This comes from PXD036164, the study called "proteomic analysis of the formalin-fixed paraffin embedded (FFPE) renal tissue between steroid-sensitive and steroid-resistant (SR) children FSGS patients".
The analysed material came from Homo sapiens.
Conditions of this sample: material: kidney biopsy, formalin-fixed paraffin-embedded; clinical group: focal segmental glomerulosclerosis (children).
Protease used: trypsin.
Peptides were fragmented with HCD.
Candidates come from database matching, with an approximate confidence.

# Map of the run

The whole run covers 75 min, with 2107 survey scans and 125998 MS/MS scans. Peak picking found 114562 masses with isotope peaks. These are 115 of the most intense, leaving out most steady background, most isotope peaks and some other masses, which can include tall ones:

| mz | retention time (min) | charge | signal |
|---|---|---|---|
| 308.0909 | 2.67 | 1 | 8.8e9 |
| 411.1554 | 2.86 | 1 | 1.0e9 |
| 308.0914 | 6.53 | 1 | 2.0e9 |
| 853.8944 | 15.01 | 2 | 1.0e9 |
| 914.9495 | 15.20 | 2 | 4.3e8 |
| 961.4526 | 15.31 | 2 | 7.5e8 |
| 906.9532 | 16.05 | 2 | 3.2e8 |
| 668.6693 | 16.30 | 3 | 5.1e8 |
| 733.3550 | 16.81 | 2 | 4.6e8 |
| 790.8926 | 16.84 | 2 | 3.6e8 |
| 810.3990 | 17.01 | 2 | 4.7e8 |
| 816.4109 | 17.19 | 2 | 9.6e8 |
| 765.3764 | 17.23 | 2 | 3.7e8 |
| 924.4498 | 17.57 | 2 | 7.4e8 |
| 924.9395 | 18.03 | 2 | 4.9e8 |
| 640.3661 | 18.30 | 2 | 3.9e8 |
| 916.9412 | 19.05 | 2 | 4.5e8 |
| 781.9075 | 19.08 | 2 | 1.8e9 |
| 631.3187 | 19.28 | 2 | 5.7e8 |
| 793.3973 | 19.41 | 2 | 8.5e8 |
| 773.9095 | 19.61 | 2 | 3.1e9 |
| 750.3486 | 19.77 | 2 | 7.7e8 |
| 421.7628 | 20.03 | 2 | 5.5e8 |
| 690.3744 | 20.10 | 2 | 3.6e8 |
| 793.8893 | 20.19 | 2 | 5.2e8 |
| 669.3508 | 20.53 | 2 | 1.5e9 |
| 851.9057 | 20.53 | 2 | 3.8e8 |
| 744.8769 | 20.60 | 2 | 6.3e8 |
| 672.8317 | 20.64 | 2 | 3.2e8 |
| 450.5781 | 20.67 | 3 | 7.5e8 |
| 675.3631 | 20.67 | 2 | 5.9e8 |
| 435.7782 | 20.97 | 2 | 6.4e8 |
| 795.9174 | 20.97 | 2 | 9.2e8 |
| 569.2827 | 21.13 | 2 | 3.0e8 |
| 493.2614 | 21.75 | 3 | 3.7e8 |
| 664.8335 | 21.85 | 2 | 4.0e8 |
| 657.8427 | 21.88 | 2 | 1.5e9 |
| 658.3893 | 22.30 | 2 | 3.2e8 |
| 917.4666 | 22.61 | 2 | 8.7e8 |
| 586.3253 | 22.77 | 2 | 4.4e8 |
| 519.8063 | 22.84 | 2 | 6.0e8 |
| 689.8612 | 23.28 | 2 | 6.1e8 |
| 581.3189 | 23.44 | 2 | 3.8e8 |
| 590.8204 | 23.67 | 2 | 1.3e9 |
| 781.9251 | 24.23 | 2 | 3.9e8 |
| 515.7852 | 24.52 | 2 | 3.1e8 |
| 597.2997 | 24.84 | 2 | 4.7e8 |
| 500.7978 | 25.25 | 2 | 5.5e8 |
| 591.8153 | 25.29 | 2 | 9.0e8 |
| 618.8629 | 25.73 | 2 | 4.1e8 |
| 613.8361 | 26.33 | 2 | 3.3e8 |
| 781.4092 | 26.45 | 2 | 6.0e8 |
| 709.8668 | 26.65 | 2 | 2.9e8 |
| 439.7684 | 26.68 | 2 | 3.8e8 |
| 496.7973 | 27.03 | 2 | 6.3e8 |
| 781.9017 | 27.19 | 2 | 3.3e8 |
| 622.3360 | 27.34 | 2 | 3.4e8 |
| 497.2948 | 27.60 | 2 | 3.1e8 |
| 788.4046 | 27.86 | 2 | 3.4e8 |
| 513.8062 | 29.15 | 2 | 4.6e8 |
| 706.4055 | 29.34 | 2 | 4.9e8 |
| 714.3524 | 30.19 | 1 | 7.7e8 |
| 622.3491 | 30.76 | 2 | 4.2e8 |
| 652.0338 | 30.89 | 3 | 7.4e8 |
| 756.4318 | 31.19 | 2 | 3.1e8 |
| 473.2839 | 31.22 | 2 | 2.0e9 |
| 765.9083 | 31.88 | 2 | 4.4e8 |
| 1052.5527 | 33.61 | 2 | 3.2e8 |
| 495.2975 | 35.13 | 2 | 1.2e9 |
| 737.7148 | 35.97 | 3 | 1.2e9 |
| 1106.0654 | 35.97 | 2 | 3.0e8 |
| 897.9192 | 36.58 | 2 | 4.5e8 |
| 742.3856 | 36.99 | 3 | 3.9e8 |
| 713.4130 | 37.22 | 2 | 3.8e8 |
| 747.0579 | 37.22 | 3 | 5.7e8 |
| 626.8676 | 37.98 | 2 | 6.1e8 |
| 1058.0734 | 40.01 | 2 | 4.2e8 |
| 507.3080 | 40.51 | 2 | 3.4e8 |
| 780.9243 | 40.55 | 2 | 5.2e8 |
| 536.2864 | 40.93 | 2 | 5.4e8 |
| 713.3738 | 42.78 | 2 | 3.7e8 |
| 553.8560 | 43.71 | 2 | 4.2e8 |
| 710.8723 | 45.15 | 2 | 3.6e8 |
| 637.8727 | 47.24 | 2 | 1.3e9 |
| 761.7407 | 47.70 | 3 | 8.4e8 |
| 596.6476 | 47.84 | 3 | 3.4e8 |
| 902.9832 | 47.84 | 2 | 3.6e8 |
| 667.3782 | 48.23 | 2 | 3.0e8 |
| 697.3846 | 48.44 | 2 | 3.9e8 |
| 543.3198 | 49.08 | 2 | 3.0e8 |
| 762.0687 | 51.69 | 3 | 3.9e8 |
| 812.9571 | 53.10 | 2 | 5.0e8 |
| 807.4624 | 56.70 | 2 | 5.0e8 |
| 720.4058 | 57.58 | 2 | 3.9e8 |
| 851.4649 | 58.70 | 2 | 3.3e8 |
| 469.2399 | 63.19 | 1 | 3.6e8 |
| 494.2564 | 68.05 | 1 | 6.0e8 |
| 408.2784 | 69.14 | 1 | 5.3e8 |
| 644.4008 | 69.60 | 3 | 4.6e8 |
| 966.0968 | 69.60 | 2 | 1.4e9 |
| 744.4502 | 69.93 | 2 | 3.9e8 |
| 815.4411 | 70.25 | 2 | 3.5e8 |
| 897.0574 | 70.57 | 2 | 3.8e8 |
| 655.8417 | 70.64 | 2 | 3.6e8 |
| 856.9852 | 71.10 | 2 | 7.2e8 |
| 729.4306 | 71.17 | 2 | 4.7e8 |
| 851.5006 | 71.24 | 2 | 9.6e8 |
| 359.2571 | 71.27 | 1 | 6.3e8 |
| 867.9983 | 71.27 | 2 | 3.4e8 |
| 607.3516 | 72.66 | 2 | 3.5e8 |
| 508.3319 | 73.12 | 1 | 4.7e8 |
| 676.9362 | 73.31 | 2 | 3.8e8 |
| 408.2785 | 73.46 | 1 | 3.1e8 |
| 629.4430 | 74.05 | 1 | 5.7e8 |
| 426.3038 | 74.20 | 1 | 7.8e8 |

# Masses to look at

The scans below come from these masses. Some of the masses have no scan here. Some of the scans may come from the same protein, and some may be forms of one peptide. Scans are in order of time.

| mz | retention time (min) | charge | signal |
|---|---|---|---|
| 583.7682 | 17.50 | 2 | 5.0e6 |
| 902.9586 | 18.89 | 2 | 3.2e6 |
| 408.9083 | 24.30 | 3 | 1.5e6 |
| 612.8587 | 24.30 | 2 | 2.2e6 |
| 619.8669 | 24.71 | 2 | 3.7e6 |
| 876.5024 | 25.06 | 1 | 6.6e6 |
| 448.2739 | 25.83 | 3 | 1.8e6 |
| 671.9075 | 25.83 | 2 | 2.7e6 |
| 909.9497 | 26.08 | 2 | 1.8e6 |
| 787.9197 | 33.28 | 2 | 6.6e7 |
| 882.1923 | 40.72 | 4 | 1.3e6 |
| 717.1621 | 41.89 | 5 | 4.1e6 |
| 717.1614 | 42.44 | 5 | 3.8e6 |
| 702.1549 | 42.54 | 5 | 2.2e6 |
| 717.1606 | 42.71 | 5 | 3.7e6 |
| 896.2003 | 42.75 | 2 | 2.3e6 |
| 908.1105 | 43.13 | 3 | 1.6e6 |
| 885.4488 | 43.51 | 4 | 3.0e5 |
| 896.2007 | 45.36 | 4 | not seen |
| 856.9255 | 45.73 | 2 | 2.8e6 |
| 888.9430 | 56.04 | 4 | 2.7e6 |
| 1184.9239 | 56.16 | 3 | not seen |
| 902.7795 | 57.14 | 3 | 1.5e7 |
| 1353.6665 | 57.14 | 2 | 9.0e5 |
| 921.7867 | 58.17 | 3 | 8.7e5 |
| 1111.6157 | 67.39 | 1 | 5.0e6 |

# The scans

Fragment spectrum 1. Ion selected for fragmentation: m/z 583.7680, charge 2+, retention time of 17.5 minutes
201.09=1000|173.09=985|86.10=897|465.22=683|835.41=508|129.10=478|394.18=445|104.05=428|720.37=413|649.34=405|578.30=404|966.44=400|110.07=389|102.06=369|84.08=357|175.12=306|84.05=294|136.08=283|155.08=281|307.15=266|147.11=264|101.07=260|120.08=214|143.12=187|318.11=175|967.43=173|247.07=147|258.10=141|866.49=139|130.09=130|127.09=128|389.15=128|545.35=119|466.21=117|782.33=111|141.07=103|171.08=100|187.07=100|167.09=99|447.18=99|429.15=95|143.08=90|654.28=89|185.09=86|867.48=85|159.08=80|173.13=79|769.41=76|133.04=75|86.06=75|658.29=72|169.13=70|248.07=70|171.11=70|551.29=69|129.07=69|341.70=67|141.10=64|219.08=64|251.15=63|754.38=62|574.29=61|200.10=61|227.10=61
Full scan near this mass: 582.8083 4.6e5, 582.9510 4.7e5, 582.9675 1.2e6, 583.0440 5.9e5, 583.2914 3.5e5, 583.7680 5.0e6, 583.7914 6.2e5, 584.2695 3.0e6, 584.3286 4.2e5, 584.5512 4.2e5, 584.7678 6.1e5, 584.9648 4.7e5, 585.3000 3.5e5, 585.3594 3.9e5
Shortlist:
1) AEMDAAIASC[Carbamidomethyl]K, probability 0.99
Protein: Methylmalonate-semialdehyde/malonate-semialdehyde dehydrogenase [acylating], mitochondrial (ALDH6A1, Q02252)
Marked peaks: 84.05 = imm E-H2O; 84.08 = imm K-NH3; 86.10 = imm L/I; 102.06 = imm E; 104.05 = imm M; 129.10 = y(1)-H2O; 130.09 = y(1)-NH3; 133.04 = imm C(cam); 141.07 = internal AS-H2O; 143.08 = internal AA; 147.11 = y(1); 159.08 = internal AS; 173.09 = a(2); 187.07 = internal DA; 201.09 = b(2); 219.08 = internal MD-CO; 247.07 = internal MD; 248.07 = internal SC[Carbamidomethyl]; 307.15 = y(2); 394.18 = y(3); 429.15 = b(4)-H2O; 465.22 = y(4); 578.30 = y(5); 649.34 = y(6); 720.37 = y(7); 835.41 = y(8); 966.44 = y(9)

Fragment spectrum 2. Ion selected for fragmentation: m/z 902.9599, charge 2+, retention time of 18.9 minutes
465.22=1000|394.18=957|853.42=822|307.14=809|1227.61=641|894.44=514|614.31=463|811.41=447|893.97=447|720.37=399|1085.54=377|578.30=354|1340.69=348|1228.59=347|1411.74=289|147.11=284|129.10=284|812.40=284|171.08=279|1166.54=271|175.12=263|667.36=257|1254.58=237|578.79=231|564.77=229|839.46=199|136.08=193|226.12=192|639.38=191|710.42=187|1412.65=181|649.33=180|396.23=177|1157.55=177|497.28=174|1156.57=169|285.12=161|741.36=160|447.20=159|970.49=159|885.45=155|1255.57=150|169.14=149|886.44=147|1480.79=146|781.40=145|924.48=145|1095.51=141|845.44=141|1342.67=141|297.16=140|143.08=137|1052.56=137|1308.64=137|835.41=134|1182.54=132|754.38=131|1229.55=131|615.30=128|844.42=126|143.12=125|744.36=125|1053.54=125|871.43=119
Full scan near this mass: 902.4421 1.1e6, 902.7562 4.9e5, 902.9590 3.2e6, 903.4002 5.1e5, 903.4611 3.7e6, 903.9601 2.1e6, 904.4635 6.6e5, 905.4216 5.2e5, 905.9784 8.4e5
Against scan 1, this peptide measures about 638.38 Da heavier. The peaks in common include scan 1's y(1), y(2), y(3), y(4), y(5), y(6), y(7) and y(8). Shifted by that mass: that scan's b(2) to 839.46 (b(8) here).
Shortlist:
1) VPQATK[Methyl]AEMDAAIASC[Carbamidomethyl]K, probability 0.90
Protein: Methylmalonate-semialdehyde/malonate-semialdehyde dehydrogenase [acylating], mitochondrial (ALDH6A1, Q02252)
Marked peaks: 129.10 = y(1)-H2O; 143.08 = internal AA; 147.11 = y(1); 169.14 = a(2); 226.12 = internal PQ; 307.14 = y(2); 394.18 = y(3); 396.23 = b(4); 447.20 = y(4)-H2O; 465.22 = y(4); 578.30 = y(5); 578.79 = b(11)^2; 614.31 = b(12)^2; 639.38 = b(6); 649.33 = y(6); 710.42 = b(7); 720.37 = y(7); 835.41 = y(8); 839.46 = b(8); 844.42 = y(16)-H2O^2; 853.42 = y(16)^2; 894.44 = parent-NH3^2; 1085.54 = b(10); 1156.57 = b(11); 1166.54 = y(11); 1227.61 = b(12); 1308.64 = y(12); 1340.69 = b(13); 1411.74 = b(14)

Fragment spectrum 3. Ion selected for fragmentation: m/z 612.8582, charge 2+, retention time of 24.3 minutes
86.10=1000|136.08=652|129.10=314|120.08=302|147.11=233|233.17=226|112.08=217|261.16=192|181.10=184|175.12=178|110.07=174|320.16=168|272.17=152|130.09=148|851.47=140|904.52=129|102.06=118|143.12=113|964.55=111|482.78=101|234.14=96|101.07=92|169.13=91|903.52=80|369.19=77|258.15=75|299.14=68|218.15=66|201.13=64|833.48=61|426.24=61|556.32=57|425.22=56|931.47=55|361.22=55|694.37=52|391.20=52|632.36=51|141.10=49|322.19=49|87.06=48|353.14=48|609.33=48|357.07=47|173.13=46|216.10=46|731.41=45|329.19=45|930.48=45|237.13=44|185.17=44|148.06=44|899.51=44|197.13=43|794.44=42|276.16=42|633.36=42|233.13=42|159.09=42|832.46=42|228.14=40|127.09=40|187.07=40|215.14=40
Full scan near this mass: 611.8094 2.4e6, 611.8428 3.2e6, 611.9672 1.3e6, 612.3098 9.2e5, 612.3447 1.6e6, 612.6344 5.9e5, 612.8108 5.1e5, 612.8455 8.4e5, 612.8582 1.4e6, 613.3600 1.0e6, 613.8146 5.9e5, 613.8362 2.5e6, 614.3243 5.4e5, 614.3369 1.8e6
Shortlist:
1) LFIGGKFVESK, probability 0.99
Protein: Methylmalonate-semialdehyde/malonate-semialdehyde dehydrogenase [acylating], mitochondrial (ALDH6A1, Q02252)
Marked peaks: 86.10 = imm L/I; 102.06 = imm E; 120.08 = imm F; 129.10 = y(1)-H2O; 130.09 = y(1)-NH3; 147.11 = y(1); 228.14 = internal IGG; 234.14 = y(2); 261.16 = b(2); 426.24 = y(8)^2; 482.78 = y(9)^2; 556.32 = y(10)^2; 609.33 = y(5); 794.44 = y(7); 851.47 = y(8); 964.55 = y(9)

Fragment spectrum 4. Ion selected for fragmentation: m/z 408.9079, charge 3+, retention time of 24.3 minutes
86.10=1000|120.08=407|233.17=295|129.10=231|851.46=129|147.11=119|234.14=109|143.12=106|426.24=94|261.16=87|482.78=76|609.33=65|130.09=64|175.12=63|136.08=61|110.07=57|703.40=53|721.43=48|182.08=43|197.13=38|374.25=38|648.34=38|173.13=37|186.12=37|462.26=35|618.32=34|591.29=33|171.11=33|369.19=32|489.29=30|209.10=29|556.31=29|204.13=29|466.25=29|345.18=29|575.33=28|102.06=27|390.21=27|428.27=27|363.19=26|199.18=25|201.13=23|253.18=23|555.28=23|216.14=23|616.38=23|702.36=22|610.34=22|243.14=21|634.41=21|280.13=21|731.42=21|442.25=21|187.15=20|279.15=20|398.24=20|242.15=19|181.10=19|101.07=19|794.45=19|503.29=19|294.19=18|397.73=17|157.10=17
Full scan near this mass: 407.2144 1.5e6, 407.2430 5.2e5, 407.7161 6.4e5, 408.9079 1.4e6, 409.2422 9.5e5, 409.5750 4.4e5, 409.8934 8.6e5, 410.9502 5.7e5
Same neutral mass as scan 3, at another charge and at about the same time. Recurring here: scan 3's y(1), y(2), y(5), y(7), y(8), y(8)^2, y(9)^2 and y(10)^2.
Shortlist:
1) LFIGGKFVESK, probability 0.99
Protein: Methylmalonate-semialdehyde/malonate-semialdehyde dehydrogenase [acylating], mitochondrial (ALDH6A1, Q02252)
Marked peaks: 86.10 = imm L/I; 102.06 = imm E; 120.08 = imm F; 129.10 = y(1)-H2O; 130.09 = y(1)-NH3; 143.12 = internal IG-CO; 147.11 = y(1); 171.11 = internal IG; 186.12 = internal GK; 216.14 = y(2)-H2O; 233.17 = a(2); 234.14 = y(2); 243.14 = internal GGK; 261.16 = b(2); 345.18 = y(3)-H2O; 363.19 = y(3); 374.25 = b(3); 397.73 = y(7)^2; 426.24 = y(8)^2; 462.26 = y(4); 482.78 = y(9)^2; 556.31 = y(10)^2; 609.33 = y(5); 616.38 = b(6); 794.45 = y(7); 851.46 = y(8)

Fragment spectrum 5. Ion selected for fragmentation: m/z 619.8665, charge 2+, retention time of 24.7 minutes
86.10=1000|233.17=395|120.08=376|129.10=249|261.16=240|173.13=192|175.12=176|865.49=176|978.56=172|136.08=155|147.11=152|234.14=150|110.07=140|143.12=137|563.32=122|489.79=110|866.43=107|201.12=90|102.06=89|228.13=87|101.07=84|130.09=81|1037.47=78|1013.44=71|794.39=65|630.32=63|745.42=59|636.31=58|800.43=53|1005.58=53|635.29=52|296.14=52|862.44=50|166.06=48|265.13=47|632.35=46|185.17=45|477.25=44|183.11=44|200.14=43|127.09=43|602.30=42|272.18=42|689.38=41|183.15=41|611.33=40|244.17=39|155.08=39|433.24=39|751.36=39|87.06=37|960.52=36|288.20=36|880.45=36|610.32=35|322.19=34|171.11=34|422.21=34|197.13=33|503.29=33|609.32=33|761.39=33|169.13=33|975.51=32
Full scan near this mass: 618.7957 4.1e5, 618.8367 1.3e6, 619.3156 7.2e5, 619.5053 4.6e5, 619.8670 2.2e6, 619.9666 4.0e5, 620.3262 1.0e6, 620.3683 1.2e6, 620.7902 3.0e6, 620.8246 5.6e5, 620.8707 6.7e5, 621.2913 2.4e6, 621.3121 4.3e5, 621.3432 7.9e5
Against scan 4, the neutral mass is about 14.02 Da heavier. Recurring here: that scan's b(2), y(1), y(2) and y(5). Moved by the same mass, divided by the ion's charge: scan 4's y(8) to 865.49, y(8)^2 to 433.24, y(9)^2 to 489.79, y(10)^2 to 563.32.
Shortlist:
1) LFIGGK[Methyl]FVESK, probability 0.80
2) LFIGGKFVE[Methyl]SK, probability 0.05
Localization is not certain.
Protein: Methylmalonate-semialdehyde/malonate-semialdehyde dehydrogenase [acylating], mitochondrial (ALDH6A1, Q02252)
Marked peaks under the best match: 86.10 = imm L/I; 102.06 = imm E; 120.08 = imm F; 129.10 = y(1)-H2O; 130.09 = y(1)-NH3; 143.12 = internal IG-CO; 147.11 = y(1); 171.11 = internal IG; 228.13 = internal IGG; 233.17 = a(2); 234.14 = y(2); 261.16 = b(2); 433.24 = y(8)^2; 489.79 = y(9)^2; 503.29 = b(9)^2; 563.32 = y(10)^2; 609.32 = y(5); 865.49 = y(8); 978.56 = y(9); 1005.58 = b(9)

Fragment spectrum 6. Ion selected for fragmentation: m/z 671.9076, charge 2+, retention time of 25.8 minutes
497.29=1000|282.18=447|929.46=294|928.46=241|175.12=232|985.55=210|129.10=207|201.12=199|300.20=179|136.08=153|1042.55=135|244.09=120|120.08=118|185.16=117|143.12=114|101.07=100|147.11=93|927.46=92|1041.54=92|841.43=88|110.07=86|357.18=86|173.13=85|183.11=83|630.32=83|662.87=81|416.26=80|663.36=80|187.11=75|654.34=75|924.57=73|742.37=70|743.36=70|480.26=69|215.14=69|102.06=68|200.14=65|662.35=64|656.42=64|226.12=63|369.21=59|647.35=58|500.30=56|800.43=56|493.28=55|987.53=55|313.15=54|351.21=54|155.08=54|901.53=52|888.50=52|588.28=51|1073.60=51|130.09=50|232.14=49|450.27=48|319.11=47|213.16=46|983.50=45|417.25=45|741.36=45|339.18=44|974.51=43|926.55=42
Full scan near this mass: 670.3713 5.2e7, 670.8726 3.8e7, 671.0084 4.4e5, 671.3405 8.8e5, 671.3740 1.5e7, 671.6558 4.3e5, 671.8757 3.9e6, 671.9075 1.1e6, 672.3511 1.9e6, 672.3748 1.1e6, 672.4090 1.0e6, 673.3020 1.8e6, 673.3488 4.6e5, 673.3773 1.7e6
Shortlist:
1) EIAKLITLEQGK, probability 0.60
Protein: Methylmalonate-semialdehyde/malonate-semialdehyde dehydrogenase [acylating], mitochondrial (ALDH6A1, Q02252), if the peptide is right
Marked peaks: 101.07 = imm Q; 102.06 = a(1); 129.10 = y(1)-H2O; 130.09 = y(1)-NH3; 147.11 = y(1); 187.11 = y(2)-NH3; 215.14 = a(2); 901.53 = y(8)

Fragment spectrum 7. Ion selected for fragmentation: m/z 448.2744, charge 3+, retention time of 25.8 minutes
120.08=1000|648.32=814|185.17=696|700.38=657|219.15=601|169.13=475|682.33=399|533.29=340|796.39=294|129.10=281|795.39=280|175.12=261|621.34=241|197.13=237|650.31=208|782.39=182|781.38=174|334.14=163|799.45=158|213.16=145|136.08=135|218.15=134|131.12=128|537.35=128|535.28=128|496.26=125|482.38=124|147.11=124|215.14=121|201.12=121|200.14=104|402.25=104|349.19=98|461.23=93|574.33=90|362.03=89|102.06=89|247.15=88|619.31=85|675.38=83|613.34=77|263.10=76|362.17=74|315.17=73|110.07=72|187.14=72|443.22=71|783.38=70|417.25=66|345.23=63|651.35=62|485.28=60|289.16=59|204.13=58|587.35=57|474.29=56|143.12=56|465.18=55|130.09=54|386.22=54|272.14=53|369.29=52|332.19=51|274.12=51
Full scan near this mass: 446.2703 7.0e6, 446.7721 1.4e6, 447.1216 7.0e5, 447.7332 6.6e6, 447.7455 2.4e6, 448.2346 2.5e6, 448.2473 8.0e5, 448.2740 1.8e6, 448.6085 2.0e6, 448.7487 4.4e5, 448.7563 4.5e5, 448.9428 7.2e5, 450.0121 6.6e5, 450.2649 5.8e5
Shortlist:
1) EIAKLITLEQGK, probability 0.90
Protein: Methylmalonate-semialdehyde/malonate-semialdehyde dehydrogenase [acylating], mitochondrial (ALDH6A1, Q02252)
Marked peaks: 102.06 = a(1); 129.10 = y(1)-H2O; 130.09 = y(1)-NH3; 147.11 = y(1); 204.13 = y(2); 215.14 = a(2); 315.17 = y(3)-NH3; 332.19 = y(3); 386.22 = y(7)-NH3^2; 443.22 = y(4)-H2O; 461.23 = y(4); 537.35 = b(5)-H2O; 574.33 = y(5); 675.38 = y(6)
Probably mixed in: VFDMLNR, charge 2, m/z 447.73; its peaks: 175.12 = y(1); 247.15 = b(2); 289.16 = y(2); 362.17 = b(3); 402.25 = y(3); 533.29 = y(4); 648.32 = y(5); 795.39 = y(6)

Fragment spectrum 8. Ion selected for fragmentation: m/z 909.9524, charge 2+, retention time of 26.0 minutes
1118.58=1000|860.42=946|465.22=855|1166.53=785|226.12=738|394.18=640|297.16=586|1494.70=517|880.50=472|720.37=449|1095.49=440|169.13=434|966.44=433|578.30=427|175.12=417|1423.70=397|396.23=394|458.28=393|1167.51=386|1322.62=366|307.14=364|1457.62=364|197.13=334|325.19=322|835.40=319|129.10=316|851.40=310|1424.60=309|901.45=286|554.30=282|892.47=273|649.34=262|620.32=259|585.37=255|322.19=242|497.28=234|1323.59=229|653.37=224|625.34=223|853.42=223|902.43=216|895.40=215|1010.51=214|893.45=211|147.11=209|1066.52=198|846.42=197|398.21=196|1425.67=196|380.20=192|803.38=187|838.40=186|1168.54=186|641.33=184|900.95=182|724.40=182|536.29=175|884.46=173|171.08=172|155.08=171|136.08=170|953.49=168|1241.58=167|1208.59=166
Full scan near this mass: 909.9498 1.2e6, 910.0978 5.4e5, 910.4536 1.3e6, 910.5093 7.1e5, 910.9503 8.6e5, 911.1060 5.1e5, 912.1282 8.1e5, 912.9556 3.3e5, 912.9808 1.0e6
Compared with scan 2, this peptide measures about 13.99 Da heavier. The peaks in common include scan 2's y(2), y(3), y(4), y(5), y(6), y(7), y(8) and y(11). Shifted by that mass: scan 2's b(6) to 653.37, b(7) to 724.40, b(8) to 853.42, b(12) to 1241.58, y(12) to 1322.62.
Shortlist:
1) VPQATK[Formyl]AEMDAAIASC[Carbamidomethyl]K, probability 0.90
Protein: Methylmalonate-semialdehyde/malonate-semialdehyde dehydrogenase [acylating], mitochondrial (ALDH6A1, Q02252)
Marked peaks: 129.10 = y(1)-H2O; 147.11 = y(1); 169.13 = a(2); 197.13 = b(2); 226.12 = internal PQ; 297.16 = internal PQA; 307.14 = y(2); 325.19 = b(3); 394.18 = y(3); 396.23 = b(4); 465.22 = y(4); 497.28 = b(5); 578.30 = y(5); 625.34 = internal PQATK[Formyl]A; 649.34 = y(6); 653.37 = b(6); 720.37 = y(7); 724.40 = b(7); 803.38 = y(15)-NH3^2; 835.40 = y(8); 851.40 = y(16)-H2O^2; 853.42 = b(8); 860.42 = y(16)^2; 900.95 = parent-H2O^2; 901.45 = parent-H2O^2 iso1; 966.44 = y(9); 1095.49 = y(10); 1166.53 = y(11); 1241.58 = b(12); 1322.62 = y(12); 1494.70 = y(14)

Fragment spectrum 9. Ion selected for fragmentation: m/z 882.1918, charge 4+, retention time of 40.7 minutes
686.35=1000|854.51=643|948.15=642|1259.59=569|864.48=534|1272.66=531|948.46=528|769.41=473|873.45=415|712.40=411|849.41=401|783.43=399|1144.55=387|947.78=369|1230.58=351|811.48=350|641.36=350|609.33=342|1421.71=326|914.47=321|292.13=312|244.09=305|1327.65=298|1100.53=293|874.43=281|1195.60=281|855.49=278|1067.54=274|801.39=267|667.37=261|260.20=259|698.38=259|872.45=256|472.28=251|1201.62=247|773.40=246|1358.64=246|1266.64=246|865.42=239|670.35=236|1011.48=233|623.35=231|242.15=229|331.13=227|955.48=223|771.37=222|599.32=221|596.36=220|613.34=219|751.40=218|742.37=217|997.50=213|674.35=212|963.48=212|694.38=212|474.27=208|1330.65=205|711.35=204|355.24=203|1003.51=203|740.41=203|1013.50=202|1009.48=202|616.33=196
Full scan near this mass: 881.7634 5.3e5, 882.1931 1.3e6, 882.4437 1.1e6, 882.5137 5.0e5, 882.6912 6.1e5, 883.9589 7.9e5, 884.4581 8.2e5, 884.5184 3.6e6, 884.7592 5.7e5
Shortlist:
1) LLQDSGAPDGTLNIIHGQHEAVN[Deamidated]FIC[Carbamidomethyl]DHPDIK, probability 0.90
Protein: Methylmalonate-semialdehyde/malonate-semialdehyde dehydrogenase [acylating], mitochondrial (ALDH6A1, Q02252)
Marked peaks: 260.20 = y(2); 355.24 = b(3); 472.28 = y(4); 609.33 = y(5); 947.78 = y(25)^3; 997.50 = y(8); 1009.48 = y(17)^2; 1100.53 = y(30)^3; 1144.55 = y(9); 1259.59 = y(10); 1358.64 = y(11)

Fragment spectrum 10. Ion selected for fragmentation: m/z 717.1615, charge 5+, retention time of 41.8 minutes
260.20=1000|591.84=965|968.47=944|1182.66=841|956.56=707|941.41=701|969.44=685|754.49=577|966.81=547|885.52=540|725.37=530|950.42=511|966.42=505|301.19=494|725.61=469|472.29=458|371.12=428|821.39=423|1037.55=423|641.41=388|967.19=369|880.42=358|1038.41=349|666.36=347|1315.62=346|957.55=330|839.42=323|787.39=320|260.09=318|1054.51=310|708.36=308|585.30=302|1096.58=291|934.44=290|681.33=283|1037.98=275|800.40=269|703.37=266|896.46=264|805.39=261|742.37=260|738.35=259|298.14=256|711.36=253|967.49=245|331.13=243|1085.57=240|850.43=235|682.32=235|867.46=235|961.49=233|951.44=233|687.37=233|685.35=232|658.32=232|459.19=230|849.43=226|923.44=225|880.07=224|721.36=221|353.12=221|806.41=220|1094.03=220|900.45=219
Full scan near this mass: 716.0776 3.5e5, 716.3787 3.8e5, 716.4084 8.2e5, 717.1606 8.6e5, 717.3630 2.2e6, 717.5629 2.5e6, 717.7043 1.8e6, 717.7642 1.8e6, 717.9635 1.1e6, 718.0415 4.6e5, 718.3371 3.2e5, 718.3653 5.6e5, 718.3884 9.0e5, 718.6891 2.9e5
Shortlist:
1) LLQDSGAPDGTLNIIHGQHEAVNFIC[Carbamidomethyl]DH[Carbamidomethyl]PDIK, probability 0.40
Protein: Methylmalonate-semialdehyde/malonate-semialdehyde dehydrogenase [acylating], mitochondrial (ALDH6A1, Q02252), if the peptide is right
Marked peaks: 260.20 = y(2); 666.36 = y(5); 685.35 = b(7); 805.39 = y(20)^3; 880.42 = b(9)-NH3; 941.41 = y(7); 1054.51 = y(8); 1094.03 = y(18)^2; 1315.62 = y(10)

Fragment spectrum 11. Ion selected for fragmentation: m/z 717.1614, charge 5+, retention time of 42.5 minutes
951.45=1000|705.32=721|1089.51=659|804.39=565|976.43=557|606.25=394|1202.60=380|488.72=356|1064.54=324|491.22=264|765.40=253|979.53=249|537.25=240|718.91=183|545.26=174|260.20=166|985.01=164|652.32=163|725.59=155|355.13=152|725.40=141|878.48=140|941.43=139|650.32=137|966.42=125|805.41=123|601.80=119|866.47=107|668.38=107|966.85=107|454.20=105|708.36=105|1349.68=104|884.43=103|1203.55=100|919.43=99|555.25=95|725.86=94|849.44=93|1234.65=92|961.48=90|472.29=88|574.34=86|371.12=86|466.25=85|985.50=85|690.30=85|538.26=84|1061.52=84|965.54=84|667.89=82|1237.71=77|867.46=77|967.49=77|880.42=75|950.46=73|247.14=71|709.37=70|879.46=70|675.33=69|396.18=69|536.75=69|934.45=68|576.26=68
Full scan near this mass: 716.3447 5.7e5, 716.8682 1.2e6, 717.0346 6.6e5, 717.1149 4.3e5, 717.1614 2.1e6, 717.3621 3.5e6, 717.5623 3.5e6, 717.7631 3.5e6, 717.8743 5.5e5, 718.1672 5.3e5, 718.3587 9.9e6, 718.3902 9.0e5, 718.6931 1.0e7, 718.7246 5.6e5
Shortlist: no peptide assigned

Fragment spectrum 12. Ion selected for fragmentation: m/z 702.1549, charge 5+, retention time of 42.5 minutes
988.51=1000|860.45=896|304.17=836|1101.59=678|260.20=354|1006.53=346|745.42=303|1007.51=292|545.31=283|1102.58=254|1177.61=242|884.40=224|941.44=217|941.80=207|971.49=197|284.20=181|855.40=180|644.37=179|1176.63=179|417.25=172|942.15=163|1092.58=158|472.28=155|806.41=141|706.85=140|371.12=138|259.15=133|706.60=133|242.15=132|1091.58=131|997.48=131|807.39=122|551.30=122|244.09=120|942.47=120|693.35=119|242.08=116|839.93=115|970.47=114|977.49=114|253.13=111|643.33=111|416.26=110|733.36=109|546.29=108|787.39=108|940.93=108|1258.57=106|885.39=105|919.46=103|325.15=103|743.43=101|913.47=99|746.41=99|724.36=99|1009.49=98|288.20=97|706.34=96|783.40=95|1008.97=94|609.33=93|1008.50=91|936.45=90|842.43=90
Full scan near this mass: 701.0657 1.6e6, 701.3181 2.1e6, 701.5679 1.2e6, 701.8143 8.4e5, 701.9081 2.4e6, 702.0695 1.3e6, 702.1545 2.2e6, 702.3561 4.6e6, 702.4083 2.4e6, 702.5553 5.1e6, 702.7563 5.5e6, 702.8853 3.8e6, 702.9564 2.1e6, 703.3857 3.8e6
Shortlist:
1) LLQDSGAPD[Dehydrated]GTLNIIHGQHEAVNFIC[Carbamidomethyl]DHPDIK, probability 0.15
2) LLQD[Dehydrated]SGAPDGTLNIIHGQHEAVNFIC[Carbamidomethyl]DHPDIK, probability 0.15
Localization is not certain.
Protein: Methylmalonate-semialdehyde/malonate-semialdehyde dehydrogenase [acylating], mitochondrial (ALDH6A1, Q02252), if the peptide is right
Marked peaks under the best match: 260.20 = y(2); 472.28 = y(4); 609.33 = y(5); 706.34 = y(6)-H2O; 724.36 = y(6); 884.40 = y(7); 936.45 = b(10); 941.44 = y(25)^3; 997.48 = y(8); 1008.97 = y(17)^2; 1258.57 = y(10)

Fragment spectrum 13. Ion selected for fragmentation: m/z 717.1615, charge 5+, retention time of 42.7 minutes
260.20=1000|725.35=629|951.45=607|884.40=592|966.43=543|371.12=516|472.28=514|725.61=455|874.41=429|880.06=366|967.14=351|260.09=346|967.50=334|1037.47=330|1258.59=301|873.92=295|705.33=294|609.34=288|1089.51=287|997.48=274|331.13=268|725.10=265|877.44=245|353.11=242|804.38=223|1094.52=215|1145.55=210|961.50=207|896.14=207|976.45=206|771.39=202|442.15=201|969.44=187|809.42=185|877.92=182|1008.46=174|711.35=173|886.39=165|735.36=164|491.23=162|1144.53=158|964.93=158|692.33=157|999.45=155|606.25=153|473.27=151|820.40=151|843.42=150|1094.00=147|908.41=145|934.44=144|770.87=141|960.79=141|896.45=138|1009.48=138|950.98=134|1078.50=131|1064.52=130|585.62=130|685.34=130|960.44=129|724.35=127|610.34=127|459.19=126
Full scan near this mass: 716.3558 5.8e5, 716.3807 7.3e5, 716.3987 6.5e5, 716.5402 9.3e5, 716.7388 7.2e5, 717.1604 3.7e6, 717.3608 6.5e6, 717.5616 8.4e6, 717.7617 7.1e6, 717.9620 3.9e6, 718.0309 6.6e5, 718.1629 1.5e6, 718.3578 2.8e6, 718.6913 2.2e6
Shortlist:
1) LLQDSGAPDGTLNIIH[Carbamidomethyl]GQHEAVNFIC[Carbamidomethyl]DHPDIK, probability 0.15
2) LLQDSGAPDGTLNIIHGQH[Carbamidomethyl]EAVNFIC[Carbamidomethyl]DHPDIK, probability 0.15
Localization is not certain.
Protein: Methylmalonate-semialdehyde/malonate-semialdehyde dehydrogenase [acylating], mitochondrial (ALDH6A1, Q02252), if the peptide is right
Marked peaks under the best match: 260.20 = y(2); 331.13 = internal QDS; 472.28 = y(4); 609.34 = y(5); 685.34 = b(7); 724.35 = y(6); 770.87 = y(13)-NH3^2; 843.42 = b(16)-NH3^2; 884.40 = y(7); 997.48 = y(8); 1037.47 = y(17)^2; 1094.00 = y(18)^2; 1144.53 = y(9); 1258.59 = y(10)

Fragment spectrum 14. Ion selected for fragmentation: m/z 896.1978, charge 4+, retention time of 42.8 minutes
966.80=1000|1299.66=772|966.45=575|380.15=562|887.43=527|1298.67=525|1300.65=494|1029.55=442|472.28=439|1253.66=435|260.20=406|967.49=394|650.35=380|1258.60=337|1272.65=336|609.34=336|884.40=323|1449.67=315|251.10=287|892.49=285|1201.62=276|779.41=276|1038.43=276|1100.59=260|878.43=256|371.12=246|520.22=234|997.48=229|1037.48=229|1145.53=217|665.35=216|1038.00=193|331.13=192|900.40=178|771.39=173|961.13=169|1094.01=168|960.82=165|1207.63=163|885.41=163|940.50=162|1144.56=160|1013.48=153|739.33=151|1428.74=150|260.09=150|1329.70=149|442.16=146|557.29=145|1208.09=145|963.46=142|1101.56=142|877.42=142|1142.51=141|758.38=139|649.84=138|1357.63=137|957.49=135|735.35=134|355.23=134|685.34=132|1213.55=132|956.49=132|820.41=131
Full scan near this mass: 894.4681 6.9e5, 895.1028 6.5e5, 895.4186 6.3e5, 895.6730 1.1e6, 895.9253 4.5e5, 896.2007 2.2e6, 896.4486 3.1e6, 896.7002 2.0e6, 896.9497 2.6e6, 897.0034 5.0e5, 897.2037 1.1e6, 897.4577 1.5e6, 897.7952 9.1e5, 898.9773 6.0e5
Shortlist:
1) LLQDSGAPDGTLNIIH[Carbamidomethyl]GQHEAVNFIC[Carbamidomethyl]DHPDIK, probability 0.15
2) LLQDSGAPDGTLNIIHGQH[Carbamidomethyl]EAVNFIC[Carbamidomethyl]DHPDIK, probability 0.15
Localization is not certain.
Protein: Methylmalonate-semialdehyde/malonate-semialdehyde dehydrogenase [acylating], mitochondrial (ALDH6A1, Q02252), if the peptide is right
Marked peaks under the best match: 260.20 = y(2); 355.23 = b(3); 472.28 = y(4); 557.29 = b(5); 609.34 = y(5); 685.34 = b(7); 884.40 = y(7); 997.48 = y(8); 1037.48 = y(17)^2; 1094.01 = y(18)^2; 1144.56 = y(9); 1258.60 = y(10)

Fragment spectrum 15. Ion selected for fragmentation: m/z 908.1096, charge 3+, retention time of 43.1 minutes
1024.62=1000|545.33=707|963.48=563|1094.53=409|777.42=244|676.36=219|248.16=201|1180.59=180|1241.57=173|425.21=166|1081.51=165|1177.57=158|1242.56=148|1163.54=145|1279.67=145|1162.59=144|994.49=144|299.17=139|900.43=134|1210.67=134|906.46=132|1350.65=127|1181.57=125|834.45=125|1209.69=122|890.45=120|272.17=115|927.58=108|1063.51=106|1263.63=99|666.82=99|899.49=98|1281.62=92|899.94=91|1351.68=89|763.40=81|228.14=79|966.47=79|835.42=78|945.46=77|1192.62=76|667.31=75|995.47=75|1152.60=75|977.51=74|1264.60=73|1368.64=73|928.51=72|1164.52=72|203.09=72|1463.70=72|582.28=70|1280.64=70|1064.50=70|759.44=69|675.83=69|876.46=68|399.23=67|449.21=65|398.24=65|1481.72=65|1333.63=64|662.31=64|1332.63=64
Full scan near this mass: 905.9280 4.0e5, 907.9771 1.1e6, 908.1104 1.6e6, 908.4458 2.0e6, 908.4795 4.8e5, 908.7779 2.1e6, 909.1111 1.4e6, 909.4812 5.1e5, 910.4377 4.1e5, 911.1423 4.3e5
Shortlist:
1) GLQVVEHAC[Carbamidomethyl]SVTSLM[Oxidation]MGETMPSITK, probability 0.98
Protein: Methylmalonate-semialdehyde/malonate-semialdehyde dehydrogenase [acylating], mitochondrial (ALDH6A1, Q02252)
Marked peaks: 228.14 = internal QV; 248.16 = y(2); 299.17 = b(3); 398.24 = b(4); 399.23 = internal PSIT; 449.21 = internal TSLM[Oxidation]; 545.33 = y(5); 582.28 = b(11)-NH3^2; 675.83 = b(13)-H2O^2; 676.36 = y(6); 763.40 = b(7); 777.42 = y(7); 834.45 = b(8); 906.46 = y(8); 945.46 = y(9)-H2O; 963.48 = y(9); 994.49 = b(9); 1063.51 = b(10)-H2O; 1064.50 = b(10)-NH3; 1081.51 = b(10); 1094.53 = y(10); 1162.59 = b(11)-H2O; 1163.54 = b(11)-NH3; 1177.57 = y(11)-CH4SO; 1180.59 = b(11); 1241.57 = y(11); 1263.63 = b(12)-H2O; 1264.60 = b(12)-NH3; 1281.62 = b(12); 1350.65 = b(13)-H2O; 1368.64 = b(13); 1481.72 = b(14)

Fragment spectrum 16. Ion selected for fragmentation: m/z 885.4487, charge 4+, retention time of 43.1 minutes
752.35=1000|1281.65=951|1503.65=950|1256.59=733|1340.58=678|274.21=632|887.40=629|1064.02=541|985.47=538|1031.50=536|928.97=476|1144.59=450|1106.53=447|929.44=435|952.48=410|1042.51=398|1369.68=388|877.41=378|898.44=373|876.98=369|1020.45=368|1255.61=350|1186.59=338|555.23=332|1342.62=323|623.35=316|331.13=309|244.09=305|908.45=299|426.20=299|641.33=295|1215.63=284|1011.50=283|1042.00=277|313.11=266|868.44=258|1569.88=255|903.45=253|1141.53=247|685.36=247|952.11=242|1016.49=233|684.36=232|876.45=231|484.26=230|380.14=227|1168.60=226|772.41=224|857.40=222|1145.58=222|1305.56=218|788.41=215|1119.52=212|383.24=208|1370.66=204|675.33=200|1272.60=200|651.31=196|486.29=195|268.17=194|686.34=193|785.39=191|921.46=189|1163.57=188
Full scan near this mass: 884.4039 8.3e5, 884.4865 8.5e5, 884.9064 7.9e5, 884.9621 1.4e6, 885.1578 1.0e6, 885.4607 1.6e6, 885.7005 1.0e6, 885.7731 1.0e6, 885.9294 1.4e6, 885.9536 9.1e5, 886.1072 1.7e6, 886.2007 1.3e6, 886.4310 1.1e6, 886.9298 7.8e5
Shortlist: no reliable match

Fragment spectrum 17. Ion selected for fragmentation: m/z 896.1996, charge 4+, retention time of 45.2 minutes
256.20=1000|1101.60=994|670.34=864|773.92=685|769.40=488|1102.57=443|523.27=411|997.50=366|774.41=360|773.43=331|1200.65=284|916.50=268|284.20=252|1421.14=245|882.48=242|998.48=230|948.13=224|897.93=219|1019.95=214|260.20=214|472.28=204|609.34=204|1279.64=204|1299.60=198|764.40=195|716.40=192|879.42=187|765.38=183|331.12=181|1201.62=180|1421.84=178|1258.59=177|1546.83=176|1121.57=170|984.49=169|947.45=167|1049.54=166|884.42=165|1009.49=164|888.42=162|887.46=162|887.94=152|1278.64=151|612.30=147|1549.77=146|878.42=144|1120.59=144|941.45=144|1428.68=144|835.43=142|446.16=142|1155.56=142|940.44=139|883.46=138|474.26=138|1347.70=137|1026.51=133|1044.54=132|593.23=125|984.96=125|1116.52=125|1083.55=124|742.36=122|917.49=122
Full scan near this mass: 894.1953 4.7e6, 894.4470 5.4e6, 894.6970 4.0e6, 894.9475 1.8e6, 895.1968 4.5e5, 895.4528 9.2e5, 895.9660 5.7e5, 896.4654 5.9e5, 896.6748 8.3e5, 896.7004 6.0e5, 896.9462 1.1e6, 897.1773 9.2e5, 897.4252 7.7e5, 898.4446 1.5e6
Shortlist: no reliable match

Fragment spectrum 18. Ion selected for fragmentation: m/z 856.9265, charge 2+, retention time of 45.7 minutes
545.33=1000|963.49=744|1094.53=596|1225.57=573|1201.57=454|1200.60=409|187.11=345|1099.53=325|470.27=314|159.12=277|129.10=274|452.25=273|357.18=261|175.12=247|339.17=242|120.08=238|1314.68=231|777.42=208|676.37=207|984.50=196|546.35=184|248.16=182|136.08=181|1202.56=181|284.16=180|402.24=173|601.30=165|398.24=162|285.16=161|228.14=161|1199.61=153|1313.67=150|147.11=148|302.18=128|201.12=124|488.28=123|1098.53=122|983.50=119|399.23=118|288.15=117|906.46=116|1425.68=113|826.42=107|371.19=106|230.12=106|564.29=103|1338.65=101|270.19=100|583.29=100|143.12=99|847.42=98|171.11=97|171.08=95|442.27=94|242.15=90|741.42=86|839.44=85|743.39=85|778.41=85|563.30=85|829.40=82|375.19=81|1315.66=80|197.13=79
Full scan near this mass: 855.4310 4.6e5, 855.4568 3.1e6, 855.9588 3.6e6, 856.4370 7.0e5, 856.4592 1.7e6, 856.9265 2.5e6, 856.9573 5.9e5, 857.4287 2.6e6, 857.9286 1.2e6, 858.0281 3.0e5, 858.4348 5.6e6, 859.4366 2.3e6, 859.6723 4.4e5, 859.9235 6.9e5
Against scan 15, this peptide measures about 1009.47 Da lighter. The peaks in common include that scan's y(2), y(5), y(6), y(7), y(8), y(9) and y(10).
Shortlist:
1) SVTSLMMGETMPSITK, probability 0.99
Protein: Methylmalonate-semialdehyde/malonate-semialdehyde dehydrogenase [acylating], mitochondrial (ALDH6A1, Q02252)
Marked peaks: 129.10 = y(1)-H2O; 147.11 = y(1); 159.12 = a(2); 187.11 = b(2); 201.12 = internal VT; 248.16 = y(2); 288.15 = b(3); 357.18 = b(4)-H2O; 375.19 = b(4); 470.27 = b(5)-H2O; 488.28 = b(5); 545.33 = y(5); 601.30 = b(6)-H2O; 676.37 = y(6); 777.42 = y(7); 906.46 = y(8); 963.49 = y(9); 1094.53 = y(10); 1225.57 = y(11); 1338.65 = y(12); 1425.68 = y(13)

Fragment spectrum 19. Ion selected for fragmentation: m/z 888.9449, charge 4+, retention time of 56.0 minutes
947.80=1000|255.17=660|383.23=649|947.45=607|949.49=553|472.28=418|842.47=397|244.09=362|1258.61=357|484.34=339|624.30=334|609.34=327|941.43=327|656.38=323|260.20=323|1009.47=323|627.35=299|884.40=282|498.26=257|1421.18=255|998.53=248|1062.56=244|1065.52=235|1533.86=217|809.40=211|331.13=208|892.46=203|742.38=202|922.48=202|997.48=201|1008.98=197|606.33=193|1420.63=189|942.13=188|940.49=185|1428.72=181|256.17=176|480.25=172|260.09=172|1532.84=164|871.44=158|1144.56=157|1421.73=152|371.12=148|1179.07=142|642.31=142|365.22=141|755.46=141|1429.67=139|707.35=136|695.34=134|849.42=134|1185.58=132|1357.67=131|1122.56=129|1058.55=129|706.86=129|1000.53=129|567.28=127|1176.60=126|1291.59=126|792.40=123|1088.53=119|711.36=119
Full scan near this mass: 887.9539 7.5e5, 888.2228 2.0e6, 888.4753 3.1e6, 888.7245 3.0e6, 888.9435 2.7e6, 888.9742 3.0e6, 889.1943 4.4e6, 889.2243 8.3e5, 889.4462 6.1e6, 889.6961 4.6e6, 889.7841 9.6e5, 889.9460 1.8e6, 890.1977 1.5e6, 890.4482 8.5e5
Against scan 9, the neutral mass is about 27.01 Da heavier. Shared peaks include scan 9's y(2), y(4), y(5), y(8) and y(9).
Shortlist:
1) [Formyl]-LLQDSGAPDGTLNIIHGQHEAVNFIC[Carbamidomethyl]DHPDIK, probability 0.90
Protein: Methylmalonate-semialdehyde/malonate-semialdehyde dehydrogenase [acylating], mitochondrial (ALDH6A1, Q02252)
Marked peaks: 255.17 = b(2); 260.09 = internal DSG; 260.20 = y(2); 331.13 = internal QDS; 365.22 = b(3)-H2O; 383.23 = b(3); 472.28 = y(4); 480.25 = b(4)-H2O; 498.26 = b(4); 567.28 = b(5)-H2O; 609.34 = y(5); 624.30 = b(6)-H2O; 642.31 = b(6); 695.34 = b(7)-H2O; 792.40 = b(8)-H2O; 884.40 = y(7); 947.45 = y(25)^3; 997.48 = y(8); 1008.98 = y(17)^2; 1009.47 = y(17)^2 iso1; 1065.52 = y(18)^2; 1144.56 = y(9); 1179.07 = y(20)^2; 1258.61 = y(10); 1357.67 = y(11); 1428.72 = y(12)

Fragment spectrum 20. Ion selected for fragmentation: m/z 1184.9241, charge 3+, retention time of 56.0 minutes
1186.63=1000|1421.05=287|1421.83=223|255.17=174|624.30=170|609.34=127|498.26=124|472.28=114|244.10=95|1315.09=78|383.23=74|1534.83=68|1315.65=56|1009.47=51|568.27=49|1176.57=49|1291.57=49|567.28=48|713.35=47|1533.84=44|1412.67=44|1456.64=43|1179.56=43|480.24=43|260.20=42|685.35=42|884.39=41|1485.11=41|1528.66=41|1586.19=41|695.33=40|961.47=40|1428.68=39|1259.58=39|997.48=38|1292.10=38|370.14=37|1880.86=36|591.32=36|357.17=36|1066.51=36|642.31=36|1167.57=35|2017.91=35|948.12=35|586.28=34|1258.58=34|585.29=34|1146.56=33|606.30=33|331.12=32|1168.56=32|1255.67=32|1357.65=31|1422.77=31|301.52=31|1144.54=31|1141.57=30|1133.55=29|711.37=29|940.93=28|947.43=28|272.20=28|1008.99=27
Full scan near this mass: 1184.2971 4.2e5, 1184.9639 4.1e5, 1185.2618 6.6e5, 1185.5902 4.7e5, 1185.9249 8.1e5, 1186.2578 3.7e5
Same neutral mass as scan 19, in a different charge state and at about the same time. Shared peaks include scan 19's y(2), y(4), y(5), y(7), y(8), y(9), y(11) and y(17)^2.
Shortlist:
1) [Formyl]-LLQDSGAPDGTLNIIHGQHEAVNFIC[Carbamidomethyl]DHPDIK, probability 0.85
Protein: Methylmalonate-semialdehyde/malonate-semialdehyde dehydrogenase [acylating], mitochondrial (ALDH6A1, Q02252)
Marked peaks: 255.17 = b(2); 260.20 = y(2); 331.12 = internal QDS; 383.23 = b(3); 472.28 = y(4); 480.24 = b(4)-H2O; 498.26 = b(4); 567.28 = b(5)-H2O; 568.27 = b(5)-NH3; 585.29 = b(5); 591.32 = y(5)-H2O; 609.34 = y(5); 624.30 = b(6)-H2O; 642.31 = b(6); 695.33 = b(7)-H2O; 713.35 = b(7); 884.39 = y(7); 997.48 = y(8); 1008.99 = y(17)^2; 1144.54 = y(9); 1179.56 = b(12)-NH3; 1258.58 = y(10); 1259.58 = y(10) iso1; 1357.65 = y(11); 1428.68 = y(12)

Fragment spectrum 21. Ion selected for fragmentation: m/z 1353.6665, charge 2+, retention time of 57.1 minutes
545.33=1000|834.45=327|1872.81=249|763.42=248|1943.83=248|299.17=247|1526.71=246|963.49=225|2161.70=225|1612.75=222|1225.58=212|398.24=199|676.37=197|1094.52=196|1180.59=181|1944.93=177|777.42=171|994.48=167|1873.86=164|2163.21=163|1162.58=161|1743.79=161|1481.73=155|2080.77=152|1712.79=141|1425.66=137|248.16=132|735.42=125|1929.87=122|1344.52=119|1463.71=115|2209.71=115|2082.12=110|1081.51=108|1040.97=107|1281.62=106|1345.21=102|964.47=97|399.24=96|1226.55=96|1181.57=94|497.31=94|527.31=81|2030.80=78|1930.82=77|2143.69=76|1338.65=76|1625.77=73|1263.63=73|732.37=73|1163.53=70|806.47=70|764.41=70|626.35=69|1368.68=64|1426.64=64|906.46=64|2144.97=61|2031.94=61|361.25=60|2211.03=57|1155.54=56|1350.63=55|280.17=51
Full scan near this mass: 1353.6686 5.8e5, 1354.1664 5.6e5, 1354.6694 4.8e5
Compared with scan 15, this peptide measures about 15.99 Da lighter. The peaks in common include that scan's b(14), y(2), y(5), y(6), y(7), y(8), y(9) and y(10). Moved by the same mass: that scan's y(11) to 1225.58.
Shortlist:
1) GLQVVEHAC[Carbamidomethyl]SVTSLMMGETMPSITK, probability 0.99
Protein: Methylmalonate-semialdehyde/malonate-semialdehyde dehydrogenase [acylating], mitochondrial (ALDH6A1, Q02252)
Marked peaks: 248.16 = y(2); 299.17 = b(3); 361.25 = y(3); 398.24 = b(4); 497.31 = b(5); 527.31 = y(5)-H2O; 545.33 = y(5); 626.35 = b(6); 676.37 = y(6); 732.37 = b(14)-H2O^2; 735.42 = a(7); 763.42 = b(7); 777.42 = y(7); 834.45 = b(8); 906.46 = y(8); 963.49 = y(9); 994.48 = b(9); 1040.97 = y(19)^2; 1081.51 = b(10); 1094.52 = y(10); 1162.58 = b(11)-H2O; 1180.59 = b(11); 1225.58 = y(11); 1263.63 = b(12)-H2O; 1281.62 = b(12); 1338.65 = y(12); 1350.63 = b(13)-H2O; 1368.68 = b(13); 1425.66 = y(13); 1463.71 = b(14)-H2O; 1481.73 = b(14); 1526.71 = y(14); 1612.75 = b(15); 1625.77 = y(15); 1712.79 = y(16); 1743.79 = b(16); 1929.87 = b(18); 2144.97 = b(20)-NH3

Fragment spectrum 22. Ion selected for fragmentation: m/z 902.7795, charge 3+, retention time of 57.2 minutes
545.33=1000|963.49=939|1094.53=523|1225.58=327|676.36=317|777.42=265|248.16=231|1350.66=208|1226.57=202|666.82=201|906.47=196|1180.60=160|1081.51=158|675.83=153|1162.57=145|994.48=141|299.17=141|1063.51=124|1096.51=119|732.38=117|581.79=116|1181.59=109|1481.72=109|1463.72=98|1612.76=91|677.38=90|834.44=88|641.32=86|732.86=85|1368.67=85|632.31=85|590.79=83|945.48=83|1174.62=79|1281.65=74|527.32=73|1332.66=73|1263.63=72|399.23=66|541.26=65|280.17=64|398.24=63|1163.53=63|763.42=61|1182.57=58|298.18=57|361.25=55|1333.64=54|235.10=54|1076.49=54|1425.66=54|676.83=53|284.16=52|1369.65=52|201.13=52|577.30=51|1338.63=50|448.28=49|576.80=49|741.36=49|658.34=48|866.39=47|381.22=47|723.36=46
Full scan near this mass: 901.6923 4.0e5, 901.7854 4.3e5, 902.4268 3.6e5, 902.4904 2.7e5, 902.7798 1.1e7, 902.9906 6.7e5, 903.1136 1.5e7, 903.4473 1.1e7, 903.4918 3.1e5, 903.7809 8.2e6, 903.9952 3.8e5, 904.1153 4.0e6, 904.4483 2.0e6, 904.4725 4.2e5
The same neutral mass as scan 21, in a different charge state and at about the same time. The peaks in common include scan 21's y(6), y(7), y(8), y(9), y(10), y(11), y(12) and y(13).
Shortlist:
1) GLQVVEHAC[Carbamidomethyl]SVTSLMMGETMPSITK, probability 0.99
Protein: Methylmalonate-semialdehyde/malonate-semialdehyde dehydrogenase [acylating], mitochondrial (ALDH6A1, Q02252)
Marked peaks: 201.13 = internal VT; 248.16 = y(2); 280.17 = internal PSI-H2O; 298.18 = internal PSI; 299.17 = b(3); 361.25 = y(3); 381.22 = b(4)-NH3; 398.24 = b(4); 399.23 = internal PSIT; 448.28 = y(4); 527.32 = y(5)-H2O; 541.26 = b(10)^2; 545.33 = y(5); 581.79 = b(11)-H2O^2; 590.79 = b(11)^2; 632.31 = b(12)-H2O^2; 641.32 = b(12)^2; 675.83 = b(13)-H2O^2; 676.36 = y(6); 732.38 = b(14)-H2O^2; 732.86 = b(14)-NH3^2; 741.36 = b(14)^2; 763.42 = b(7); 777.42 = y(7); 834.44 = b(8); 906.47 = y(8); 945.48 = y(9)-H2O; 963.49 = y(9); 994.48 = b(9); 1063.51 = b(10)-H2O; 1081.51 = b(10); 1094.53 = y(10); 1096.51 = y(20)-H2O^2; 1162.57 = b(11)-H2O; 1163.53 = b(11)-NH3; 1180.60 = b(11); 1225.58 = y(11); 1263.63 = b(12)-H2O; 1281.65 = b(12); 1338.63 = y(12); 1350.66 = b(13)-H2O; 1368.67 = b(13); 1425.66 = y(13); 1463.72 = b(14)-H2O; 1481.72 = b(14); 1612.76 = b(15)

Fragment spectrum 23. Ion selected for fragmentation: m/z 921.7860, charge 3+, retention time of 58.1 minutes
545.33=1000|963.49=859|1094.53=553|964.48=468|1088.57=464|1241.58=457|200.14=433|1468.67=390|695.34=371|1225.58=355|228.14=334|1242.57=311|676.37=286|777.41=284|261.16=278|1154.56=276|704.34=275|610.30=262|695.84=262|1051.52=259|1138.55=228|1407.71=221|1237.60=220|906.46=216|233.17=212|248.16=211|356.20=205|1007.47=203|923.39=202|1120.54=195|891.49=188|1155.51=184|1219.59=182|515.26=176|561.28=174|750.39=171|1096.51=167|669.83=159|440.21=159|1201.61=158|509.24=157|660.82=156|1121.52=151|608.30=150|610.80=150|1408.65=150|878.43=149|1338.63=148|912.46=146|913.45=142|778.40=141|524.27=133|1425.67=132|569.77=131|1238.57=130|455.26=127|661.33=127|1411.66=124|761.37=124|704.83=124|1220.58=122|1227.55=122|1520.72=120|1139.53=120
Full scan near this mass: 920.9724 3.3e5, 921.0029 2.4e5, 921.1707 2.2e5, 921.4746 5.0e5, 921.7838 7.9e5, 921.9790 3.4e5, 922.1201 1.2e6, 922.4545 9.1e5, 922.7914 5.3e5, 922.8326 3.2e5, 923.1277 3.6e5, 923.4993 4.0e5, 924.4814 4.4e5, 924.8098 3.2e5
Against scan 21, this peptide measures about 57.02 Da heavier. Shared peaks include that scan's y(2), y(5), y(6), y(7), y(8), y(9), y(10) and y(11). Shifted by that mass: scan 21's b(3) to 356.20, b(4) to 455.26, b(11) to 1237.60, b(12) to 1338.63, b(13) to 1425.67.
Shortlist:
1) [Carbamidomethyl]-GLQVVEHAC[Carbamidomethyl]SVTSLMMGETMPSITK, probability 0.55
Protein: Methylmalonate-semialdehyde/malonate-semialdehyde dehydrogenase [acylating], mitochondrial (ALDH6A1, Q02252), if the peptide is right
Marked peaks: 200.14 = a(2); 228.14 = b(2); 248.16 = y(2); 356.20 = b(3); 455.26 = b(4); 545.33 = y(5); 569.77 = b(10)^2; 610.30 = b(11)-H2O^2; 610.80 = b(11)-NH3^2; 660.82 = b(12)-H2O^2; 669.83 = b(12)^2; 676.37 = y(6); 704.34 = b(13)-H2O^2; 704.83 = b(13)-NH3^2; 761.37 = b(14)-NH3^2; 777.41 = y(7); 906.46 = y(8); 963.49 = y(9); 1094.53 = y(10); 1096.51 = y(20)-H2O^2; 1121.52 = b(10)-NH3; 1138.55 = b(10); 1219.59 = b(11)-H2O; 1220.58 = b(11)-NH3; 1225.58 = y(11); 1237.60 = b(11); 1338.63 = b(12); 1408.65 = b(13)-NH3; 1425.67 = b(13)

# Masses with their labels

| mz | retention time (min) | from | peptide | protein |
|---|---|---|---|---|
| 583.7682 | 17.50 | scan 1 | AEMDAAIASC[Carbamidomethyl]K | ALDH6A1 |
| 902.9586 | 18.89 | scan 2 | VPQATK[Methyl]AEMDAAIASC[Carbamidomethyl]K | ALDH6A1 |
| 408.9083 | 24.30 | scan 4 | LFIGGKFVESK | ALDH6A1 |
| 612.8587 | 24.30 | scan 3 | LFIGGKFVESK | ALDH6A1 |
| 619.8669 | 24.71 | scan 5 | LFIGGK[Methyl]FVESK (site uncertain) | ALDH6A1 |
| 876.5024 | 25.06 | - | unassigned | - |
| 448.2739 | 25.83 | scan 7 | EIAKLITLEQGK | ALDH6A1 |
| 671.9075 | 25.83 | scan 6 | EIAKLITLEQGK (uncertain) | ALDH6A1, if the peptide is right |
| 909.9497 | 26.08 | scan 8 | VPQATK[Formyl]AEMDAAIASC[Carbamidomethyl]K | ALDH6A1 |
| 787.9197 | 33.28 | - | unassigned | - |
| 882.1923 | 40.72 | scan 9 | LLQDSGAPDGTLNIIHGQHEAVN[Deamidated]FIC[Carbamidomethyl]DHPDIK | ALDH6A1 |
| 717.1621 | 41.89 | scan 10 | LLQDSGAPDGTLNIIHGQHEAVNFIC[Carbamidomethyl]DH[Carbamidomethyl]PDIK (only a guess) | ALDH6A1, if the peptide is right |
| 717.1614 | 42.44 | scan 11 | unassigned | - |
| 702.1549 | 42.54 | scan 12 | LLQDSGAPD[Dehydrated]GTLNIIHGQHEAVNFIC[Carbamidomethyl]DHPDIK (only a guess) | ALDH6A1, if the peptide is right |
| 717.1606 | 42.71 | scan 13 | LLQDSGAPDGTLNIIH[Carbamidomethyl]GQHEAVNFIC[Carbamidomethyl]DHPDIK (only a guess) | ALDH6A1, if the peptide is right |
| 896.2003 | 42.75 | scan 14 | LLQDSGAPDGTLNIIH[Carbamidomethyl]GQHEAVNFIC[Carbamidomethyl]DHPDIK (only a guess) | ALDH6A1, if the peptide is right |
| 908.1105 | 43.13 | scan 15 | GLQVVEHAC[Carbamidomethyl]SVTSLM[Oxidation]MGETMPSITK | ALDH6A1 |
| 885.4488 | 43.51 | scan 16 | unassigned | - |
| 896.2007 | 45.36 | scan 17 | unassigned | - |
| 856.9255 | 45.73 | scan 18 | SVTSLMMGETMPSITK | ALDH6A1 |
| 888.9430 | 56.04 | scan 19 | [Formyl]-LLQDSGAPDGTLNIIHGQHEAVNFIC[Carbamidomethyl]DHPDIK | ALDH6A1 |
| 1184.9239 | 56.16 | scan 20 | [Formyl]-LLQDSGAPDGTLNIIHGQHEAVNFIC[Carbamidomethyl]DHPDIK | ALDH6A1 |
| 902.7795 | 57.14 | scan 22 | GLQVVEHAC[Carbamidomethyl]SVTSLMMGETMPSITK | ALDH6A1 |
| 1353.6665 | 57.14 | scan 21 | GLQVVEHAC[Carbamidomethyl]SVTSLMMGETMPSITK | ALDH6A1 |
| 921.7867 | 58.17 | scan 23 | [Carbamidomethyl]-GLQVVEHAC[Carbamidomethyl]SVTSLMMGETMPSITK (uncertain) | ALDH6A1, if the peptide is right |
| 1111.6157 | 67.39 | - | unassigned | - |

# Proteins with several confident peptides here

- Scans 1, 2, 3, 4, 5, 7, 8, 9, 15, 18, 19, 20, 21 and 22: 7 peptides of Methylmalonate-semialdehyde/malonate-semialdehyde dehydrogenase [acylating], mitochondrial (ALDH6A1, Q02252). These scans cover residues 42-52, 71-87, 118-129, 141-165 and 224-255 of its 535 residues. Scans 6, 10, 12, 13, 14 and 23 may belong here too.